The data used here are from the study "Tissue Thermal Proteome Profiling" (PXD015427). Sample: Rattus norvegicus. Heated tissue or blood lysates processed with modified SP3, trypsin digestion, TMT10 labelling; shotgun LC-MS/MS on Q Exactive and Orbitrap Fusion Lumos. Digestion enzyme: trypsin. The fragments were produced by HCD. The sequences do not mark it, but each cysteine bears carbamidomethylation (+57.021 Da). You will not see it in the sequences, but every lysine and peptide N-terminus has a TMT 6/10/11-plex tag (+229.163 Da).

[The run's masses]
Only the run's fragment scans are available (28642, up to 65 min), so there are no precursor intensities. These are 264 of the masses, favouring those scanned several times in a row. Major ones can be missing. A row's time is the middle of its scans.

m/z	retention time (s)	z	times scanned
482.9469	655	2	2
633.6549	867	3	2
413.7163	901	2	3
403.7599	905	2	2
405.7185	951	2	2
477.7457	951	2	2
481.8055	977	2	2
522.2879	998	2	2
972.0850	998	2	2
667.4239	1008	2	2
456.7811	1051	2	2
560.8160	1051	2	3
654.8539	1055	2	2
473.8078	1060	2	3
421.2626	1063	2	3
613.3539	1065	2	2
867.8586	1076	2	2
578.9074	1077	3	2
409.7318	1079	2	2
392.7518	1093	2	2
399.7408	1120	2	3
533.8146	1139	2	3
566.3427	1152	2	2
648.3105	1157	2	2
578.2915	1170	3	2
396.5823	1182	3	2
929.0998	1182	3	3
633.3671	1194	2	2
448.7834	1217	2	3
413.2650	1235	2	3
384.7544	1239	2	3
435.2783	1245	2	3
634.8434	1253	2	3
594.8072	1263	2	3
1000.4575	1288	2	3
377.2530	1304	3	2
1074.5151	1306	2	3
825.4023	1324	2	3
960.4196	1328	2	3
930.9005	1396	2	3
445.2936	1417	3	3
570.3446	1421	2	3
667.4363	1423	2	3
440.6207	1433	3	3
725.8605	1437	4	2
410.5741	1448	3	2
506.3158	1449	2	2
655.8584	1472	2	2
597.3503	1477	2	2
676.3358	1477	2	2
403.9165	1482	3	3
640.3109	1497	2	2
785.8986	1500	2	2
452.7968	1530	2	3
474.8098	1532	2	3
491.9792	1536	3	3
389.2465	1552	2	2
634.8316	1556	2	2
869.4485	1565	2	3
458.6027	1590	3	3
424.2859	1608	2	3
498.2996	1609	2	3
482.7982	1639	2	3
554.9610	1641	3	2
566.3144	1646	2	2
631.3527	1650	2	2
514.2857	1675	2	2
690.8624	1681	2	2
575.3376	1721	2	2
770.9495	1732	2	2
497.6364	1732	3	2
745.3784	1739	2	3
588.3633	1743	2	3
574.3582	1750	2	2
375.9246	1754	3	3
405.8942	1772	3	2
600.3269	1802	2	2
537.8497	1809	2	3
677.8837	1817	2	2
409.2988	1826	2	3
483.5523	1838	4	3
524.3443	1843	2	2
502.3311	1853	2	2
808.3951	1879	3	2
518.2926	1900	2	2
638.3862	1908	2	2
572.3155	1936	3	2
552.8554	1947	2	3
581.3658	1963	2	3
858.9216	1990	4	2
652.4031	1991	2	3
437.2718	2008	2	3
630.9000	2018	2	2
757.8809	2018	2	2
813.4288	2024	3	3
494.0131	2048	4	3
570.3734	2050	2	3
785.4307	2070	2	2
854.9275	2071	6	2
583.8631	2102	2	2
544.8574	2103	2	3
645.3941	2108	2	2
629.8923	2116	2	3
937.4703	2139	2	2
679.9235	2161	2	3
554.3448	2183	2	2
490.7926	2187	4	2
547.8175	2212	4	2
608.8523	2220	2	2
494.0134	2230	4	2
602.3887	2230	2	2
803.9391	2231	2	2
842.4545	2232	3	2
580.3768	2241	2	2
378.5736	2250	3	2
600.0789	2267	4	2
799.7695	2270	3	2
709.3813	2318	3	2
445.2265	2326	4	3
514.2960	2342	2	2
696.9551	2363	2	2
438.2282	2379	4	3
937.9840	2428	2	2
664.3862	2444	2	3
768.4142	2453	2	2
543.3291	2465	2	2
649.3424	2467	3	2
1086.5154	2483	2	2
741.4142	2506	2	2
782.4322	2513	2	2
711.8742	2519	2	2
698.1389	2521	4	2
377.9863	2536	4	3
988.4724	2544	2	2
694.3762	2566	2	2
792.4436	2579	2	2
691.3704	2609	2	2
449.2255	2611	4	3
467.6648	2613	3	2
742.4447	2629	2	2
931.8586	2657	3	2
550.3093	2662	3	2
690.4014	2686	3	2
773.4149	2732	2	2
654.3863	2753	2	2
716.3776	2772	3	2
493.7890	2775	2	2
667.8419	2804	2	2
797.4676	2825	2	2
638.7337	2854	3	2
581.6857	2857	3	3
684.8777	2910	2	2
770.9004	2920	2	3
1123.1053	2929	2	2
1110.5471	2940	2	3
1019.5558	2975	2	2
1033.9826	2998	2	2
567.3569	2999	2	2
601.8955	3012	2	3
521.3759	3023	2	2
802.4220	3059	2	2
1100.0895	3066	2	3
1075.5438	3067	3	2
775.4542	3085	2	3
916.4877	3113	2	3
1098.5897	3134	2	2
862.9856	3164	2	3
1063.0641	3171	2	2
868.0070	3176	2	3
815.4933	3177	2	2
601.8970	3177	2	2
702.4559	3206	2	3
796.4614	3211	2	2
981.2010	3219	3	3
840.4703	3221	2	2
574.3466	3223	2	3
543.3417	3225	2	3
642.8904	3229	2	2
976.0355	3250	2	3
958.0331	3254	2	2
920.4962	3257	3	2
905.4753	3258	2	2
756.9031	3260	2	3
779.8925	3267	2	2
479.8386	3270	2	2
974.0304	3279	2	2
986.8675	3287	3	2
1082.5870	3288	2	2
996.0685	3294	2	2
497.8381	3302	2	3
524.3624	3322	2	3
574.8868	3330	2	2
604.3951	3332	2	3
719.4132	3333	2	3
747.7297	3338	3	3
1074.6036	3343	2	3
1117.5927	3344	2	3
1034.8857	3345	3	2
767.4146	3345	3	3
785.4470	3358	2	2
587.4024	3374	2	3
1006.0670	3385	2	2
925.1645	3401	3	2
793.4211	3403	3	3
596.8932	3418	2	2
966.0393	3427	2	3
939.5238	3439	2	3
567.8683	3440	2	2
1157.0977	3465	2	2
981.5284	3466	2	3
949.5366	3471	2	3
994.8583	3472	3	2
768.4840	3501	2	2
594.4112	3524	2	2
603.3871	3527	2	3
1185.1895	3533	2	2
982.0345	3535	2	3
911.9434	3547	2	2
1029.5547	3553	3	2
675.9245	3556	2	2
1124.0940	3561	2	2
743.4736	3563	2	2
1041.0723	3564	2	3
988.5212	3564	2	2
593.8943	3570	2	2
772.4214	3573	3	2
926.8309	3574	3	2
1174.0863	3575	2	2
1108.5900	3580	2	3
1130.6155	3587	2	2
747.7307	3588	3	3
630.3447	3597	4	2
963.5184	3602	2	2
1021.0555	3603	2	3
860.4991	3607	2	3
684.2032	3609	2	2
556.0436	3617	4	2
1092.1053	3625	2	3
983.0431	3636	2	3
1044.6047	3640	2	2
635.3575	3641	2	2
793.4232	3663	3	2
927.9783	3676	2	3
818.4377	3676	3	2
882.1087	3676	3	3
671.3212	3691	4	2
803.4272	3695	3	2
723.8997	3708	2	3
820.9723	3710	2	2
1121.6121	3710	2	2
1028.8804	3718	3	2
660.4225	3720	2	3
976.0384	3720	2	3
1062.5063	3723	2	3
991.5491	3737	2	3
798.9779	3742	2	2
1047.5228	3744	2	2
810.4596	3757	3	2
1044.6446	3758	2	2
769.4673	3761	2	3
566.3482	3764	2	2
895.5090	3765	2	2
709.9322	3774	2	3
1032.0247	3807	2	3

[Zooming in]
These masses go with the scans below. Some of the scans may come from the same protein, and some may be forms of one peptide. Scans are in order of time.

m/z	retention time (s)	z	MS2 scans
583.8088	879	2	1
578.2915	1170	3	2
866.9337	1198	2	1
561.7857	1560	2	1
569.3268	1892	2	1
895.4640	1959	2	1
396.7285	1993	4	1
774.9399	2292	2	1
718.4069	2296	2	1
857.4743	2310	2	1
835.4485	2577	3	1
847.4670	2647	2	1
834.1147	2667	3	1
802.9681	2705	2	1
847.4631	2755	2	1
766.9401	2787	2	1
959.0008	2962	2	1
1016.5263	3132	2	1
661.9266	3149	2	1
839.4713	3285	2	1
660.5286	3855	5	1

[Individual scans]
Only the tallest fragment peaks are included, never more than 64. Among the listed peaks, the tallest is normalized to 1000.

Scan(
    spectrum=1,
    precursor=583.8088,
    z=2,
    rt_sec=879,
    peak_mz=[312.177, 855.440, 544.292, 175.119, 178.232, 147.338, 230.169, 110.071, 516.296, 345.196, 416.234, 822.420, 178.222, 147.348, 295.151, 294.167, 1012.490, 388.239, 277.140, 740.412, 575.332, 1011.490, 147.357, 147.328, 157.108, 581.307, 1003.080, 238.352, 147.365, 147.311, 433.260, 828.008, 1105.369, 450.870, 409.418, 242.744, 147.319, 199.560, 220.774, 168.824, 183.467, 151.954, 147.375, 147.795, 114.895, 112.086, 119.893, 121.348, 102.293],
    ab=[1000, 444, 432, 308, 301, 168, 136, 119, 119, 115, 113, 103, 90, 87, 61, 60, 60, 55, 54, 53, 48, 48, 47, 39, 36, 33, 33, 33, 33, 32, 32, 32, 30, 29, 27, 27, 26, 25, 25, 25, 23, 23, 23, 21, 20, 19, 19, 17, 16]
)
Ions assigned: 175.12 y1+, 312.18 y2+, 822.42 y7+, 345.20 b1+, 416.23 b2+, 544.29 b3+, 740.41 b5+, 855.44 b6+, 157.11 y1-H2O+, 294.17 y2-H2O+, 295.15 y2-NH3+, 388.24 a2+, 516.30 a3+, 110.07 H immonium, 112.09 R-NH3 immonium, 230.17 whole tag
Top hit: DAQPVDHR, highly likely, 85%
Source protein: Crystallin beta-gamma domain containing 3 (Crybg3, M0RDY6)

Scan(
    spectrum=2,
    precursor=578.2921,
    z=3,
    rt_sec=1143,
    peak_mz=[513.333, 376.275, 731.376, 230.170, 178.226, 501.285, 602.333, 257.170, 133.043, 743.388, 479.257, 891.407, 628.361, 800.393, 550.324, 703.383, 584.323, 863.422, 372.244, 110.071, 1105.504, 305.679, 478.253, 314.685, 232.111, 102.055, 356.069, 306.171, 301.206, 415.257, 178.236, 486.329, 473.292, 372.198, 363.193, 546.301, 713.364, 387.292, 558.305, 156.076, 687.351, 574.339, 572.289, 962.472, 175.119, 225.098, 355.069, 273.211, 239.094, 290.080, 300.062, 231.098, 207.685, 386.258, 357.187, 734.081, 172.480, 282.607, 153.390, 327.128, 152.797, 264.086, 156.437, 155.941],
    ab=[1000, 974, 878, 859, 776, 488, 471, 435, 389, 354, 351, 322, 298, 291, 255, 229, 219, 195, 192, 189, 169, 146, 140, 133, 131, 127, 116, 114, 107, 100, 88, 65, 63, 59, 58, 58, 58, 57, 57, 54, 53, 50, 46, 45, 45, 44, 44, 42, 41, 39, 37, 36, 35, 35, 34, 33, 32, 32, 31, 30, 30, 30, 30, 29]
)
Ions assigned: 376.28 y1+, 513.33 y2+, 257.17 y2++, 628.36 y3+, 314.69 y3++, 743.39 y4+, 372.20 y4++, 301.21 b1+, 372.24 b2+, 501.29 b3+, 602.33 b4+, 731.38 b5+, 891.41 b6+, 1105.50 b8+, 306.17 y3-NH3++, 363.19 y4-H2O++, 584.32 b4-H2O+, 713.36 b5-H2O+, 273.21 a1+, 473.29 a3+, 574.34 a4+, 703.38 a5+, 572.29 p-H2O+++, 231.10 internal ET, 290.08 internal EC, 102.06 E immonium, 110.07 H immonium, 133.04 C(cam) immonium, 230.17 whole tag
Top hit: AAETECVDN[Deamidated]HK, highly likely, 90%
Source protein: Crystallin beta-gamma domain containing 3 (Crybg3, M0RDY6)

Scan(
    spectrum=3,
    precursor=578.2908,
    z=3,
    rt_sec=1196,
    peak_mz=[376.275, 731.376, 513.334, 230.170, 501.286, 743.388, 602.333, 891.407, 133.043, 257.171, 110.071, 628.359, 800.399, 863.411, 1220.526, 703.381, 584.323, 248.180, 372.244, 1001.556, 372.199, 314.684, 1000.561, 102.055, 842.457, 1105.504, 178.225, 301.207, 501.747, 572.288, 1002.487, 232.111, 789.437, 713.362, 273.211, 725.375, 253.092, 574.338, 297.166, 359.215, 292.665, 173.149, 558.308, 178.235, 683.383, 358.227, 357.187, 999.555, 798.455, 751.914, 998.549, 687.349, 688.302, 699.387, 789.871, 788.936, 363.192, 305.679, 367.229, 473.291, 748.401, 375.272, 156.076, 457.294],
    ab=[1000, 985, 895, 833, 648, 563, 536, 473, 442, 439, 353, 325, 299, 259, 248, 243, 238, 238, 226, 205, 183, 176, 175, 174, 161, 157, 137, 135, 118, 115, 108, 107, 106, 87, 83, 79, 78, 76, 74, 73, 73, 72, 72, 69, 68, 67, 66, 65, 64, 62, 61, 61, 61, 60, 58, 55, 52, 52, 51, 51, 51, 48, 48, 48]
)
The same precursor as scan 2. The peaks in common include scan 2's b8+, y1+, y2+, y2++, y3+, y3++, y4+ and y4++.
Ions assigned: 376.28 y1+, 513.33 y2+, 257.17 y2++, 628.36 y3+, 314.68 y3++, 743.39 y4+, 372.20 y4++, 842.46 y5+, 1002.49 y6+, 501.75 y6++, 301.21 b1+, 372.24 b2+, 501.29 b3+, 602.33 b4+, 731.38 b5+, 891.41 b6+, 1105.50 b8+, 1220.53 b9+, 725.38 y4-H2O+, 363.19 y4-H2O++, 584.32 b4-H2O+, 713.36 b5-H2O+, 273.21 a1+, 473.29 a3+, 574.34 a4+, 703.38 a5+, 863.41 a6+, 572.29 p-H2O+++, 253.09 internal N[Deamidated]H, 102.06 E immonium, 110.07 H immonium, 133.04 C(cam) immonium, 230.17 whole tag
Top hit: AAETECVDN[Deamidated]HK, almost certain, 99%
Source protein: Crystallin beta-gamma domain containing 3 (Crybg3, M0RDY6)

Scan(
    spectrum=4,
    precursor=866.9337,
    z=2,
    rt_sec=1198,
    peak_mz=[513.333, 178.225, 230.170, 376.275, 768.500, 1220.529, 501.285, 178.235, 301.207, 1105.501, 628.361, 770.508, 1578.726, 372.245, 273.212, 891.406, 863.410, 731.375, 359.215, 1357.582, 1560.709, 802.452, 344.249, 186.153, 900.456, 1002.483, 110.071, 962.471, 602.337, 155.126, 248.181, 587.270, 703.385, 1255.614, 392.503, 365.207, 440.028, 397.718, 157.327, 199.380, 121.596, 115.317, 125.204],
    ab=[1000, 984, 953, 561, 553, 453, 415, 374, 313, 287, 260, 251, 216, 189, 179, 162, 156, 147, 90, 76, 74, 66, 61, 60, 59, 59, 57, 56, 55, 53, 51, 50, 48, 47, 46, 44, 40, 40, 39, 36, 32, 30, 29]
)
Same neutral mass as scan 2, in a different charge state. Shared peaks include that scan's b3+, b4+, b5+, b6+, b8+, y1+, y2+ and y3+.
Ions assigned: 376.28 y1+, 513.33 y2+, 628.36 y3+, 1002.48 y6+, 301.21 b1+, 372.25 b2+, 501.29 b3+, 602.34 b4+, 731.38 b5+, 891.41 b6+, 1105.50 b8+, 1220.53 b9+, 1357.58 b10+, 273.21 a1+, 344.25 a2+, 703.39 a5+, 863.41 a6+, 110.07 H immonium, 230.17 whole tag
Top hit: AAETECVDN[Deamidated]HK, almost certain, 99%
Source protein: Crystallin beta-gamma domain containing 3 (Crybg3, M0RDY6)

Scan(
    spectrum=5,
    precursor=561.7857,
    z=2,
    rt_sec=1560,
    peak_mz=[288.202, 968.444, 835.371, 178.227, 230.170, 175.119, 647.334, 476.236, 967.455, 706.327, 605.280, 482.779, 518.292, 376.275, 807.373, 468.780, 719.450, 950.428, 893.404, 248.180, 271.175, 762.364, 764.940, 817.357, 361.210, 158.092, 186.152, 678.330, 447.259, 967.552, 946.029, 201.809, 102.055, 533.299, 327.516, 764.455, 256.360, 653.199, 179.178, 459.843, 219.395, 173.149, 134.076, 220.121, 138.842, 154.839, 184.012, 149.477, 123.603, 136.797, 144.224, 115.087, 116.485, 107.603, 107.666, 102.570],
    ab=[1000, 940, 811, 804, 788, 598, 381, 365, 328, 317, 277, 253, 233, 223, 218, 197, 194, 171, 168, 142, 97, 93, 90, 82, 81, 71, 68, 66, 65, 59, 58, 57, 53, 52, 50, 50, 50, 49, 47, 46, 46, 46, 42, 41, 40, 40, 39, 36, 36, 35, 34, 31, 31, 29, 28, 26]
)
Ions assigned: 175.12 y1+, 288.20 y2+, 518.29 y4+, 647.33 y5+, 762.36 y6+, 361.21 b1+, 476.24 b2+, 605.28 b3+, 706.33 b4+, 835.37 b5+, 158.09 y1-NH3+, 271.18 y2-NH3+, 817.36 b5-H2O+, 678.33 a4+, 807.37 a5+, 102.06 E immonium, 230.17 whole tag
Top hit: MDETEIR, almost certain, 99%
Source protein: Deleted in azoospermia-like (Dazl, A0A0G2JYV3)

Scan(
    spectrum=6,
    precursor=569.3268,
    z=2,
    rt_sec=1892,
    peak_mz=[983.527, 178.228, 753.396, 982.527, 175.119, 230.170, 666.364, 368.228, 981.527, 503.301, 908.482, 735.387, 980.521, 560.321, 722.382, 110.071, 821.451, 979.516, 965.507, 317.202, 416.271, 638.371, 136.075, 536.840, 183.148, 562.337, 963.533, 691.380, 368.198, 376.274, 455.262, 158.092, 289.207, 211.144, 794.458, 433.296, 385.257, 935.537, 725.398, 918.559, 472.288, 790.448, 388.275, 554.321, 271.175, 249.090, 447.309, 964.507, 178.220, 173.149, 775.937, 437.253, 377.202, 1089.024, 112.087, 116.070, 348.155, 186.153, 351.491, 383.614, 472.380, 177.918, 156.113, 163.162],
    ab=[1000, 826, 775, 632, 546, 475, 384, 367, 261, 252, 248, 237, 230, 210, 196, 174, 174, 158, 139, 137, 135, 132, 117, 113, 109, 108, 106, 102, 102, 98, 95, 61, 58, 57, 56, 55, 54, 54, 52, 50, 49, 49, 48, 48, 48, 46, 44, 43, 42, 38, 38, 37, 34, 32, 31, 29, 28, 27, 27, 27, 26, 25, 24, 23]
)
Ions assigned: 175.12 y1+, 385.26 y3+, 472.29 y4+, 722.38 y6+, 821.45 y7+, 317.20 b1+, 416.27 b2+, 503.30 b3+, 666.36 b4+, 753.40 b5+, 963.53 b7+, 158.09 y1-NH3+, 271.18 y2-NH3+, 368.23 y3-NH3+, 455.26 y4-NH3+, 735.39 b5-H2O+, 289.21 a1+, 388.28 a2+, 638.37 a4+, 725.40 a5+, 935.54 a7+, 560.32 p-H2O++, 183.15 internal PL-CO, 211.14 internal PL, 348.16 internal YSP, 112.09 R-NH3 immonium, 136.08 Y immonium, 230.17 whole tag
Top hit: SVSYSPLR, almost certain, 99%
Source protein: Similar to human chromosome 17 open reading frame 50 (C10h17orf50, A0A0G2K691)

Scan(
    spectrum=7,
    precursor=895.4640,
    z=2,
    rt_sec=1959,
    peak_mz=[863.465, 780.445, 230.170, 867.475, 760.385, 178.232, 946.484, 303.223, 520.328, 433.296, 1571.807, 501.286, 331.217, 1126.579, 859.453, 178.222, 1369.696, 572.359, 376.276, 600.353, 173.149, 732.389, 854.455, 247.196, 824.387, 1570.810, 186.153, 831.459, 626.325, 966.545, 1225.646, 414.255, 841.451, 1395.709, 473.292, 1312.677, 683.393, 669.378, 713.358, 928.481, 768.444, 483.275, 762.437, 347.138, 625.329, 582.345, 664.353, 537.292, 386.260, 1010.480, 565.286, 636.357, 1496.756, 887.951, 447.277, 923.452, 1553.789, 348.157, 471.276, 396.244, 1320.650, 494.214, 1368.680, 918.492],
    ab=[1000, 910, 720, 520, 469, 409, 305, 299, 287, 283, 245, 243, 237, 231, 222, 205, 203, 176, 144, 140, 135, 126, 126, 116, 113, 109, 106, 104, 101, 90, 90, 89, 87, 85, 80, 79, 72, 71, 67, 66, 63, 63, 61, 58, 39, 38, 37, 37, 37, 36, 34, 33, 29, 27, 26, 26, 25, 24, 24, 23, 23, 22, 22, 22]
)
Ions assigned: 376.28 y1+, 433.30 y2+, 520.33 y3+, 683.39 y4+, 780.45 y5+, 867.48 y6+, 966.55 y7+, 1126.58 y8+, 1225.65 y9+, 1312.68 y10+, 331.22 b1+, 565.29 b3+, 664.35 b4+, 824.39 b5+, 923.45 b6+, 1010.48 b7+, 762.44 y5-H2O+, 1395.71 y11-CH4SO+, 414.26 b2-CH4SO+, 501.29 b3-CH4SO+, 600.35 b4-CH4SO+, 760.39 b5-CH4SO+, 859.45 b6-CH4SO+, 946.48 b7-CH4SO+, 303.22 a1+, 537.29 a3+, 636.36 a4+, 863.47 p-CH4SO++, 347.14 internal SVC, 348.16 internal SPY, 230.17 whole tag
Top hit: TM[Oxidation]SVCVSPYSGK, almost certain, 99%
Source protein: Crystallin beta-gamma domain containing 3 (Crybg3, M0RDY6)

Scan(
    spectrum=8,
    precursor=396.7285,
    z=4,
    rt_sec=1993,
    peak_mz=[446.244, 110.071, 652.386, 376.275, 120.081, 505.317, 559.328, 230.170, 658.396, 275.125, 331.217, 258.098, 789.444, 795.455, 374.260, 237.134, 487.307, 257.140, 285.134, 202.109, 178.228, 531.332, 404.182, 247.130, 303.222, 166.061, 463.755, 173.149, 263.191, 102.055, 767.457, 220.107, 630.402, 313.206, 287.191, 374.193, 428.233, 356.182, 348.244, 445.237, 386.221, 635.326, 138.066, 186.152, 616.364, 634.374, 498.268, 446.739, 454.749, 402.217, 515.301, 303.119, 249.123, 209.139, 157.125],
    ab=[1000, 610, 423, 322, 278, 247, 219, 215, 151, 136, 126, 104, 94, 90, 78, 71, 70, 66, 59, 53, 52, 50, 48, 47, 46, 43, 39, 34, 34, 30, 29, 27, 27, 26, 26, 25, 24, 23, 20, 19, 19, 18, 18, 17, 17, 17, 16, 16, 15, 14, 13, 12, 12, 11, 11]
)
Ions assigned: 376.28 y1+, 505.32 y2+, 652.39 y3+, 789.44 y4+, 463.76 y5++, 331.22 b1+, 446.24 b2+, 559.33 b3+, 658.40 b4+, 795.46 b5+, 487.31 y2-H2O+, 634.37 y3-H2O+, 386.22 y4-H2O++, 454.75 y5-H2O++, 428.23 b2-H2O+, 303.22 a1+, 531.33 a3+, 630.40 a4+, 767.46 a5+, 209.14 internal VH-CO, 237.13 internal VH, 247.13 internal HH-CO, 257.14 internal HF-CO, 275.13 internal HH, 285.13 internal HF, 374.19 internal VHH, 102.06 E immonium, 110.07 H immonium, 120.08 F immonium, 230.17 whole tag
Top hit: TDLVHHFEK, almost certain, 99%
Source protein: Crystallin beta-gamma domain containing 3 (Crybg3, M0RDY6)

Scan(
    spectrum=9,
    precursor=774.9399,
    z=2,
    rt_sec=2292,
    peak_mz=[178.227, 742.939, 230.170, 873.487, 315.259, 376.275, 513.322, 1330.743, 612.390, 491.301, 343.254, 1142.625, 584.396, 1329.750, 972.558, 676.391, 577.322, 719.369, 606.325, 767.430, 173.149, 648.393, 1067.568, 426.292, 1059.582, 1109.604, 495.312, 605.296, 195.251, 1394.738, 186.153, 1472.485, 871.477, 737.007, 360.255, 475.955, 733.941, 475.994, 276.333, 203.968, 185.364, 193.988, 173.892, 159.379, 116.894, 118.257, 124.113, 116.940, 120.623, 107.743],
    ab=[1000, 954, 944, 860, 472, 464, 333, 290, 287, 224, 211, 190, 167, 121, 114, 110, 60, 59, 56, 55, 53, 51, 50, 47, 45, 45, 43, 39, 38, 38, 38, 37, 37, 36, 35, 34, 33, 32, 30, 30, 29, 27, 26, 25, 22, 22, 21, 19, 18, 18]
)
Ions assigned: 376.28 y1+, 491.30 y2+, 606.33 y3+, 873.49 y6+, 972.56 y7+, 1059.58 y8+, 343.25 b1+, 577.32 b3+, 676.39 b4+, 1142.63 y9-CH4SO+, 426.29 b2-CH4SO+, 513.32 b3-CH4SO+, 612.39 b4-CH4SO+, 1109.60 b9-CH4SO+, 315.26 a1+, 648.39 a4+, 742.94 p-CH4SO++, 230.17 whole tag
Top hit: IM[Oxidation]SVPAVDDK, almost certain, 99%
Source protein: Crystallin beta-gamma domain containing 3 (Crybg3, M0RDY6)

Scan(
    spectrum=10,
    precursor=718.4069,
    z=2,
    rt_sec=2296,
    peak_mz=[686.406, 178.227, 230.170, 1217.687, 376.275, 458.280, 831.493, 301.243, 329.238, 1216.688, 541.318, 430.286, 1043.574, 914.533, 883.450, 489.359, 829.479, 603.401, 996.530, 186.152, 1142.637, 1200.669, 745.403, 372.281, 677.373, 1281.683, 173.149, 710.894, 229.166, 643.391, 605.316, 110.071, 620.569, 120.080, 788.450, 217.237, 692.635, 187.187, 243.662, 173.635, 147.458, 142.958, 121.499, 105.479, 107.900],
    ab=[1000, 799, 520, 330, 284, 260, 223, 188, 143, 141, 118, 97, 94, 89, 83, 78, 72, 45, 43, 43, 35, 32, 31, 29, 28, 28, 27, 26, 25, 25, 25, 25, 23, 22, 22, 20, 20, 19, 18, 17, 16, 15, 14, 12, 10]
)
Ions assigned: 376.28 y1+, 489.36 y2+, 603.40 y3+, 831.49 y5+, 329.24 b1+, 458.28 b2+, 605.32 b3+, 914.53 y6-CH4SO+, 1043.57 y7-CH4SO+, 541.32 b3-CH4SO+, 883.45 b6-CH4SO+, 996.53 b7-CH4SO+, 301.24 a1+, 430.29 a2+, 686.41 p-CH4SO++, 230.17 whole tag
Top hit: VEM[Oxidation]PMNLK, almost certain, 99%
Source protein: Crystallin beta-gamma domain containing 3 (Crybg3, M0RDY6)

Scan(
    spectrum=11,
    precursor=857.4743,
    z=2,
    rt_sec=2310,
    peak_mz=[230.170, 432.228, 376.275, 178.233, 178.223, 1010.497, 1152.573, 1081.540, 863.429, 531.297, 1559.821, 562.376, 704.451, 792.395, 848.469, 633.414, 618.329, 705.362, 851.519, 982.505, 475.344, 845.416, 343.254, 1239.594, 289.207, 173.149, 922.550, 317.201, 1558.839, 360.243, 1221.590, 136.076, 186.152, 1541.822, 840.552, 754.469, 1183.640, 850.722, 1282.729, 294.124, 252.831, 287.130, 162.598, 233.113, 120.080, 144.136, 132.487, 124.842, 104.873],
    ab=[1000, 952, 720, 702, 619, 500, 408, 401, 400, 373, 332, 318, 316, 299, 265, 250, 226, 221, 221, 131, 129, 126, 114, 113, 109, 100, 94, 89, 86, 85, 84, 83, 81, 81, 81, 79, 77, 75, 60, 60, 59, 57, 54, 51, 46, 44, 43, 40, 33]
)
Ions assigned: 376.28 y1+, 475.34 y2+, 562.38 y3+, 633.41 y4+, 704.45 y5+, 851.52 y6+, 922.55 y7+, 1183.64 y10+, 1282.73 y11+, 317.20 b1+, 432.23 b2+, 531.30 b3+, 618.33 b4+, 705.36 b5+, 792.40 b6+, 863.43 b7+, 1010.50 b8+, 1081.54 b9+, 1152.57 b10+, 1239.59 b11+, 845.42 b7-H2O+, 1221.59 b11-H2O+, 289.21 a1+, 982.51 a8+, 848.47 p-H2O++, 120.08 F immonium, 230.17 whole tag
Top hit: SDVSSSAFAASVK, almost certain, 99%
Source protein: Huntingtin (Htt, P51111)

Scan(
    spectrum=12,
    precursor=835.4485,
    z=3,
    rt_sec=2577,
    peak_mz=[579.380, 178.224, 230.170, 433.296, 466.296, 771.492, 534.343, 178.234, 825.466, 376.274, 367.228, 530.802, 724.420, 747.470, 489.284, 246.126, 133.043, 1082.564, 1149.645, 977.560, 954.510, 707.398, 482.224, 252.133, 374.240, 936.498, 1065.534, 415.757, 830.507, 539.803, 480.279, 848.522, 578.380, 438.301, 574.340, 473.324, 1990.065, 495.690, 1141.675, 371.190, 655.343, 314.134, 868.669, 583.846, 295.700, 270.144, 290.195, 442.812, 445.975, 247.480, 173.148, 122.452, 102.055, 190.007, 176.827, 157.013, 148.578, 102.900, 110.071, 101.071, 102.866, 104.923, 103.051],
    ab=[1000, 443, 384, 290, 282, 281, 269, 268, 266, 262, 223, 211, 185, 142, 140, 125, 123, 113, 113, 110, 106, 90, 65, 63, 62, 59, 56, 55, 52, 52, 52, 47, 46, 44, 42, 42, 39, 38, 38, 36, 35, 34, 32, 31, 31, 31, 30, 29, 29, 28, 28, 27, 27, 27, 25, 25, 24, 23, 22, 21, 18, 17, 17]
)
Ions assigned: 376.27 y1+, 433.30 y2+, 534.34 y3+, 724.42 y4+, 825.47 y5+, 954.51 y6+, 1082.56 y7+, 367.23 b1+, 466.30 b2+, 579.38 b3+, 290.20 b3++, 747.47 b5+, 374.24 b5++, 848.52 b6+, 977.56 b7+, 489.28 b7++, 539.80 b8++, 1149.65 b9+, 655.34 b10++, 707.40 y4-NH3+, 936.50 y6-H2O+, 1065.53 y7-NH3+, 830.51 b6-H2O+, 415.76 b6-H2O++, 480.28 b7-H2O++, 530.80 b8-H2O++, 438.30 a2+, 252.13 internal PAT-H2O, 270.14 internal PAT, 371.19 internal LQE, 101.07 Q immonium, 102.06 E immonium, 110.07 H immonium, 133.04 C(cam) immonium, 230.17 whole tag
Top hit: HVLPATETACLQETW[Trp->Kynurenin]TGK, highly likely, 90%
Source protein: Canopy 4 homolog (Zebrafish) (Cnpy4, B1WC84)

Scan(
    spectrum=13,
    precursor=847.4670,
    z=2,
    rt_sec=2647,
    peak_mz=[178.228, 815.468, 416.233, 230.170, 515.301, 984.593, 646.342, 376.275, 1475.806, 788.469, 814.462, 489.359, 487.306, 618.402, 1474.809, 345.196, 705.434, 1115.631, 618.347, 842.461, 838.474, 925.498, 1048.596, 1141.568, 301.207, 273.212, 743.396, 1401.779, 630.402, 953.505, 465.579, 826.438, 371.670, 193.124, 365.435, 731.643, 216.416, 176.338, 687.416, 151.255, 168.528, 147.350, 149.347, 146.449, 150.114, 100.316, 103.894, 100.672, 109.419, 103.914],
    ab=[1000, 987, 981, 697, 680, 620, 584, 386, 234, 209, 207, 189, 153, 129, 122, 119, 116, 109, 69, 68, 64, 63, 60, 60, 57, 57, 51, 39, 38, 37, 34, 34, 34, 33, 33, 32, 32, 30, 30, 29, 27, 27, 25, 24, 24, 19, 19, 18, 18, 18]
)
Ions assigned: 376.28 y1+, 489.36 y2+, 618.40 y3+, 705.43 y4+, 1048.60 y7+, 301.21 b1+, 416.23 b2+, 515.30 b3+, 646.34 b4+, 743.40 b5+, 842.46 b6+, 687.42 y4-H2O+, 788.47 y5-CH4SO+, 984.59 y7-CH4SO+, 1115.63 y8-CH4SO+, 925.50 b7-CH4SO+, 1141.57 b9-CH4SO+, 273.21 a1+, 487.31 a3+, 618.35 a4+, 814.46 a6+, 815.47 p-CH4SO++, 230.17 whole tag
Top hit: ADVMPVM[Oxidation]SELK, almost certain, 99%
Source protein: Crystallin beta-gamma domain containing 3 (Crybg3, M0RDY6)

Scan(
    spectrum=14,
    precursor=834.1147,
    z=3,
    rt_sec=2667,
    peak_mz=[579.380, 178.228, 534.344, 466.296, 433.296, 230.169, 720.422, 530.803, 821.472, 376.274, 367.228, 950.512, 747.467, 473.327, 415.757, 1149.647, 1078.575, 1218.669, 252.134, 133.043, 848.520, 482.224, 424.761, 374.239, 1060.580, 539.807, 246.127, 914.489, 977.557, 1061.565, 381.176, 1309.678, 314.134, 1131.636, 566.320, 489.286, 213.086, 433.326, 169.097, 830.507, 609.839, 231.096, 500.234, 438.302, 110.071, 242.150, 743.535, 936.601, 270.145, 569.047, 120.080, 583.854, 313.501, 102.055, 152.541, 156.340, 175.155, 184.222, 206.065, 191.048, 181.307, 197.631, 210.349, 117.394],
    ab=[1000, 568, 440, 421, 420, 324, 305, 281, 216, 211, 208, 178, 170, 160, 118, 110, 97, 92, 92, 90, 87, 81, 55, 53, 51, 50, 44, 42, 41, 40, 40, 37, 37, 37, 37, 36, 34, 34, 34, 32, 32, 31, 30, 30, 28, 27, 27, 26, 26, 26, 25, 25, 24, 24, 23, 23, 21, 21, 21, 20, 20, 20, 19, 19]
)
Compared with scan 12, this peptide measures about 4.00 Da lighter. Recurring here: that scan's b6+, b7+, b7++, b8++, b9+, y1+, y2+ and y3+. Moved by the same mass: scan 12's y4+ to 720.42, y5+ to 821.47, y6+ to 950.51, y7+ to 1078.58.
Ions assigned: 376.27 y1+, 433.30 y2+, 534.34 y3+, 720.42 y4+, 821.47 y5+, 950.51 y6+, 1078.58 y7+, 367.23 b1+, 466.30 b2+, 579.38 b3+, 747.47 b5+, 374.24 b5++, 848.52 b6+, 424.76 b6++, 977.56 b7+, 489.29 b7++, 539.81 b8++, 1149.65 b9+, 1309.68 b10+, 830.51 b6-H2O+, 415.76 b6-H2O++, 530.80 b8-H2O++, 1131.64 b9-H2O+, 566.32 b9-H2O++, 438.30 a2+, 169.10 internal PA, 213.09 internal TE-H2O, 231.10 internal TE, 242.15 internal LQ, 252.13 internal PAT-H2O, 270.15 internal PAT, 500.23 internal PATET, 102.06 E immonium, 110.07 H immonium, 133.04 C(cam) immonium, 230.17 whole tag
Top hit: HVLPATETACLQETWTGK, almost certain, 99%
Source protein: Canopy 4 homolog (Zebrafish) (Cnpy4, B1WC84)

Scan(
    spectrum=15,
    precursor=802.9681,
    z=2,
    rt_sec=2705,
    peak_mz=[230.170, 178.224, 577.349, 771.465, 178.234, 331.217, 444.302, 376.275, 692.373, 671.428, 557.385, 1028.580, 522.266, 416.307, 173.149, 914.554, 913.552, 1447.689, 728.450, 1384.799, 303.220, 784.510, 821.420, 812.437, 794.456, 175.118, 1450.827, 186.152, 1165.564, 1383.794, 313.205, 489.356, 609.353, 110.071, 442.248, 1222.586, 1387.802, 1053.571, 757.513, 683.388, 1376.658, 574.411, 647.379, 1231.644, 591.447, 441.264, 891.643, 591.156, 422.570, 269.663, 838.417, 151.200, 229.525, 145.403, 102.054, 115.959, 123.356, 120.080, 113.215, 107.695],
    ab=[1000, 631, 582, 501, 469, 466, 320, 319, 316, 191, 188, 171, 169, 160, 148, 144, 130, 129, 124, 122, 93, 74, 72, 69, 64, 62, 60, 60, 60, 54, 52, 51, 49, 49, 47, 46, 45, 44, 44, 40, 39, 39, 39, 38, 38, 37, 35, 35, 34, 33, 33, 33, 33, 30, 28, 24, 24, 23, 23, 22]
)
Ions assigned: 376.28 y1+, 577.35 y3+, 692.37 y4+, 821.42 y5+, 331.22 b1+, 444.30 b2+, 557.39 b3+, 671.43 b4+, 784.51 b5+, 913.55 b6+, 1028.58 b7+, 303.22 a1+, 416.31 a2+, 794.46 p-NH3++, 102.05 E immonium, 230.17 whole tag, 914.55 b6+ isotope
Top hit: TILNLEN[Deamidated]SNK, almost certain, 99%
Source protein: Cell division cycle and apoptosis regulator protein 1 (Ccar1, D4A2P1)

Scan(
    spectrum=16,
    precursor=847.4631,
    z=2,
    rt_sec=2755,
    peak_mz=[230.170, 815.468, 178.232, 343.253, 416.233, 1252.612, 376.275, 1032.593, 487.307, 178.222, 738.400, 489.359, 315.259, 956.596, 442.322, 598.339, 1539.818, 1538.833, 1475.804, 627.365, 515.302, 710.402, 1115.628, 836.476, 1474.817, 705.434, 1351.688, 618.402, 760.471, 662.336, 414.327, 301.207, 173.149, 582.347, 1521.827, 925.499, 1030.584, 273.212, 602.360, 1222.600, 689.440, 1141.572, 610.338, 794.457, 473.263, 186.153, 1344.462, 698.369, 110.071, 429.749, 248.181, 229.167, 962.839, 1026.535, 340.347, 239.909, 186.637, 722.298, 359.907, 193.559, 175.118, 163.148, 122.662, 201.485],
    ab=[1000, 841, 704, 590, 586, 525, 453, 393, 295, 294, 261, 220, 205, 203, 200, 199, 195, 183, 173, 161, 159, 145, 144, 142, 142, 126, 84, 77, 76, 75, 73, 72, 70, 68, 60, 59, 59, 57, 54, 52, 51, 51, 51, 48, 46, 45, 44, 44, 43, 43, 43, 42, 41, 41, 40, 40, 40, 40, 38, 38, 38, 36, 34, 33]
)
The same precursor as scan 13, but 2 min later. A modification may sit on another residue here, which would move the fragments between the two sites. Shared peaks include scan 13's b1+, b2+, b3+, y1+, y2+, y3+ and y4+.
Ions assigned: 376.28 y1+, 489.36 y2+, 618.40 y3+, 705.43 y4+, 836.48 y5+, 1032.59 y7+, 301.21 b1+, 416.23 b2+, 515.30 b3+, 662.34 b4+, 1115.63 y8-CH4SO+, 598.34 b4-CH4SO+, 794.46 b6-CH4SO+, 925.50 b7-CH4SO+, 1141.57 b9-CH4SO+, 273.21 a1+, 487.31 a3+, 815.47 p-CH4SO++, 230.17 whole tag
Top hit: ADVM[Oxidation]PVMSELK, almost certain, 99%
Source protein: Crystallin beta-gamma domain containing 3 (Crybg3, M0RDY6)

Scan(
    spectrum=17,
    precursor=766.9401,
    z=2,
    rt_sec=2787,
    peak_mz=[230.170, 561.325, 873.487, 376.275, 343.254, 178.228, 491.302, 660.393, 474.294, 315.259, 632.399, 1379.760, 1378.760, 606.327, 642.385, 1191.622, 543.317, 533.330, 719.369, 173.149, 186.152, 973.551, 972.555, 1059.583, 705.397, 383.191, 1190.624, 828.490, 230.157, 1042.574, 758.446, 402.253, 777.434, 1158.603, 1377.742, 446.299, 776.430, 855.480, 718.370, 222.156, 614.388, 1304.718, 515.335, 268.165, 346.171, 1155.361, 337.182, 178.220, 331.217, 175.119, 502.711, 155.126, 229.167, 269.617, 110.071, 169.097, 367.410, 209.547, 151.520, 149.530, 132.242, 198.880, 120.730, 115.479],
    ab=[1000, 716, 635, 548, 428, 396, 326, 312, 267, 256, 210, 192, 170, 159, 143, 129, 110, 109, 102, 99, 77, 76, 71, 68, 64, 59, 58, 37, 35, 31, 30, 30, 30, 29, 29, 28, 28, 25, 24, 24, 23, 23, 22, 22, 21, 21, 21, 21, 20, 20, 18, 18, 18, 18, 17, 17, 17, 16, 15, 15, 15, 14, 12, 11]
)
Relative to scan 9, this peptide measures about 16.00 Da lighter. Recurring here: that scan's b1+, y1+, y2+, y3+, y6+, y7+ and y8+. Moved by the same mass: that scan's b3+ to 561.33, b4+ to 660.39.
Ions assigned: 376.28 y1+, 491.30 y2+, 606.33 y3+, 705.40 y4+, 776.43 y5+, 873.49 y6+, 972.56 y7+, 1059.58 y8+, 1190.62 y9+, 343.25 b1+, 474.29 b2+, 561.33 b3+, 660.39 b4+, 828.49 b6+, 1042.57 b8+, 855.48 y6-H2O+, 543.32 b3-H2O+, 642.39 b4-H2O+, 315.26 a1+, 446.30 a2+, 533.33 a3+, 632.40 a4+, 169.10 internal PA, 268.17 internal VPA, 383.19 internal PAVD, 230.17 whole tag, 973.55 y7+ isotope
Top hit: IMSVPAVDDK, almost certain, 99%
Source protein: Crystallin beta-gamma domain containing 3 (Crybg3, M0RDY6)

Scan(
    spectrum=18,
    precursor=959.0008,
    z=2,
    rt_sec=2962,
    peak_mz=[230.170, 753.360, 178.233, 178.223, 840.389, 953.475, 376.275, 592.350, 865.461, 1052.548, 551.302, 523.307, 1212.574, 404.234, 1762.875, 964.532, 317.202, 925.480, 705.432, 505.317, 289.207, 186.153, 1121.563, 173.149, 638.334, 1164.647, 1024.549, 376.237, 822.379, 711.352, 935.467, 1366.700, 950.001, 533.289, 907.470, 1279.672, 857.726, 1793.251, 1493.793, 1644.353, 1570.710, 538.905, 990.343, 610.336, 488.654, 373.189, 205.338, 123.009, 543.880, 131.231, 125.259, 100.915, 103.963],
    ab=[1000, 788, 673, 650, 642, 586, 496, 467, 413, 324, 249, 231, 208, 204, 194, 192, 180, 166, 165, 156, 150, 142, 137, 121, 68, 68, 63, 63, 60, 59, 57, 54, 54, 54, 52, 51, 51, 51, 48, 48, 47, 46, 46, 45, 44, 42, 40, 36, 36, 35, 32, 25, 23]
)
Ions assigned: 376.28 y1+, 505.32 y2+, 592.35 y3+, 705.43 y4+, 865.46 y5+, 964.53 y6+, 1164.65 y8+, 1279.67 y9+, 1366.70 y10+, 317.20 b1+, 404.23 b2+, 551.30 b3+, 638.33 b4+, 753.36 b5+, 840.39 b6+, 953.48 b7+, 1052.55 b8+, 1212.57 b9+, 533.29 b3-H2O+, 822.38 b6-H2O+, 935.47 b7-H2O+, 289.21 a1+, 376.24 a2+, 523.31 a3+, 610.34 a4+, 925.48 a7+, 1024.55 a8+, 950.00 p-H2O++, 373.19 internal LVC, 230.17 whole tag
Top hit: SSFSDSLVCISEK, highly likely, 90%
Source protein: Crystallin beta-gamma domain containing 3 (Crybg3, M0RDY6)

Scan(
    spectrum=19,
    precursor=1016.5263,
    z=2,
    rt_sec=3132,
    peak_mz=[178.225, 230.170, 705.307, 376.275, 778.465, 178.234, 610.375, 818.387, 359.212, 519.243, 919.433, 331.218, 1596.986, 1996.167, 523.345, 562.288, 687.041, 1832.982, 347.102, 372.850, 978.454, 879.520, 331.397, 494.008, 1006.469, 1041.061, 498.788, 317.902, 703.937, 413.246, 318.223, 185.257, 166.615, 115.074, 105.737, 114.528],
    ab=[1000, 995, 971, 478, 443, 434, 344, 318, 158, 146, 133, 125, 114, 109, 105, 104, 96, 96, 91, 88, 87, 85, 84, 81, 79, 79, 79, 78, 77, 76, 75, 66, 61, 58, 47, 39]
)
Ions assigned: 376.28 y1+, 523.35 y2+, 610.38 y3+, 778.47 y5+, 879.52 y6+, 359.21 b1+, 519.24 b2+, 705.31 b4+, 818.39 b5+, 919.43 b6+, 1006.47 b7+, 331.22 a1+, 562.29 a3+, 347.10 internal CAD, 230.17 whole tag
Top hit: ECADLTSFTPASFK, almost certain, 99%
Source protein: Crystallin beta-gamma domain containing 3 (Crybg3, M0RDY6)

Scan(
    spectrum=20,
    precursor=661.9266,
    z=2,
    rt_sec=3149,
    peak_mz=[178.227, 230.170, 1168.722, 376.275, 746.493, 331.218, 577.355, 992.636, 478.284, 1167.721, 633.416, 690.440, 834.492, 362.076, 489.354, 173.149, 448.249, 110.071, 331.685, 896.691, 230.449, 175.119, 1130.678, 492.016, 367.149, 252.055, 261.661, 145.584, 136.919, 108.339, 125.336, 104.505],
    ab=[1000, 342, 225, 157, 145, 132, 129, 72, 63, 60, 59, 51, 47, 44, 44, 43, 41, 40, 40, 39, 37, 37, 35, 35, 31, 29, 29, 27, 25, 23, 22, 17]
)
Ions assigned: 376.28 y1+, 489.35 y2+, 633.42 y4+, 746.49 y5+, 992.64 y7+, 331.22 b1+, 478.28 b2+, 577.36 b3+, 690.44 b4+, 834.49 b6+, 230.17 whole tag
Top hit: TFVLGSIK, almost certain, 99%
Source protein: Crystallin beta-gamma domain containing 3 (Crybg3, M0RDY6)

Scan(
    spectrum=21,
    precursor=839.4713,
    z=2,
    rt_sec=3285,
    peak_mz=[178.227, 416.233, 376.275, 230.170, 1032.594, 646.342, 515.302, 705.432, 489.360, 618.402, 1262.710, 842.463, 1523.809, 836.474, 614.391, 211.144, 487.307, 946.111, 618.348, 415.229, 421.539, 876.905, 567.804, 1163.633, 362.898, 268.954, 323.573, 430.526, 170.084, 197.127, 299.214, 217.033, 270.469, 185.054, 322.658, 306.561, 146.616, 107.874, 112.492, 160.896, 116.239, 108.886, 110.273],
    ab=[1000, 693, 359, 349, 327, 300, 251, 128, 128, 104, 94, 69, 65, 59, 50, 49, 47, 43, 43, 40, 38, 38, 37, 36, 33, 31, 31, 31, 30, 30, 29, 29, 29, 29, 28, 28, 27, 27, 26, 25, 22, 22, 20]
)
Against scan 16, this peptide measures about 15.98 Da lighter. The peaks in common include that scan's b2+, b3+, y1+, y2+, y3+, y4+, y5+ and y7+. Moved by the same mass: that scan's b4+ to 646.34.
Ions assigned: 376.28 y1+, 489.36 y2+, 618.40 y3+, 705.43 y4+, 836.47 y5+, 1032.59 y7+, 1163.63 y8+, 1262.71 y9+, 416.23 b2+, 515.30 b3+, 646.34 b4+, 842.46 b6+, 487.31 a3+, 618.35 a4+, 197.13 internal PV, 230.17 whole tag
Top hit: ADVMPVMSELK, almost certain, 99%
Source protein: Crystallin beta-gamma domain containing 3 (Crybg3, M0RDY6)

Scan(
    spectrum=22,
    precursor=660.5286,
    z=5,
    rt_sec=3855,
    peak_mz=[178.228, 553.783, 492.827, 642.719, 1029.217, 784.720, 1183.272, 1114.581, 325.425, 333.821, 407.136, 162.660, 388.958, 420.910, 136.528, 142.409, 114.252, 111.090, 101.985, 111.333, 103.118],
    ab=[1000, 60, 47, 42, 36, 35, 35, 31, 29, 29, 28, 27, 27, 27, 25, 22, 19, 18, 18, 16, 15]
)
Ions assigned: nothing assigned
Top hit: unidentified

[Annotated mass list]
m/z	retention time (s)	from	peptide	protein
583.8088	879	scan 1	DAQPVDHR	Crybg3
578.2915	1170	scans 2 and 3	AAETECVDN[Deamidated]HK	Crybg3
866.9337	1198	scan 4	AAETECVDN[Deamidated]HK	Crybg3
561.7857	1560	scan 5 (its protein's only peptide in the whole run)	MDETEIR	Dazl (rests on one peptide)
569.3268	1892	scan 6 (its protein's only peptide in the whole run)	SVSYSPLR	C10h17orf50 (rests on one peptide)
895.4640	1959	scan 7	TM[Oxidation]SVCVSPYSGK	Crybg3
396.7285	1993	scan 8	TDLVHHFEK	Crybg3
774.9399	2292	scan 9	IM[Oxidation]SVPAVDDK	Crybg3
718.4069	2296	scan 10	VEM[Oxidation]PMNLK	Crybg3
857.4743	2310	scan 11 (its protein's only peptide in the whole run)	SDVSSSAFAASVK	Htt (rests on one peptide)
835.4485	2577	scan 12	HVLPATETACLQETW[Trp->Kynurenin]TGK	Cnpy4
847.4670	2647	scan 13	ADVMPVM[Oxidation]SELK	Crybg3
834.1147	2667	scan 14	HVLPATETACLQETWTGK	Cnpy4
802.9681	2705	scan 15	TILNLEN[Deamidated]SNK	Ccar1
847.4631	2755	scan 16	ADVM[Oxidation]PVMSELK	Crybg3
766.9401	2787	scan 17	IMSVPAVDDK	Crybg3
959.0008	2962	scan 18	SSFSDSLVCISEK	Crybg3
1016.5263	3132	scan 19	ECADLTSFTPASFK	Crybg3
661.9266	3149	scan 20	TFVLGSIK	Crybg3
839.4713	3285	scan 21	ADVMPVMSELK	Crybg3
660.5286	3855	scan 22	not assigned	-

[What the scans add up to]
- Scans 1, 2, 3, 4, 7, 8, 9, 10, 13, 16, 17, 18, 19, 20 and 21: 10 peptides of Crystallin beta-gamma domain containing 3 (Crybg3, M0RDY6). These scans cover residues 870-877, 1432-1442, 1472-1484, 1611-1621, 1941-1950, 2025-2033, 2355-2362, 2455-2462, 2669-2682 and 2844-2855 of its 2952 residues.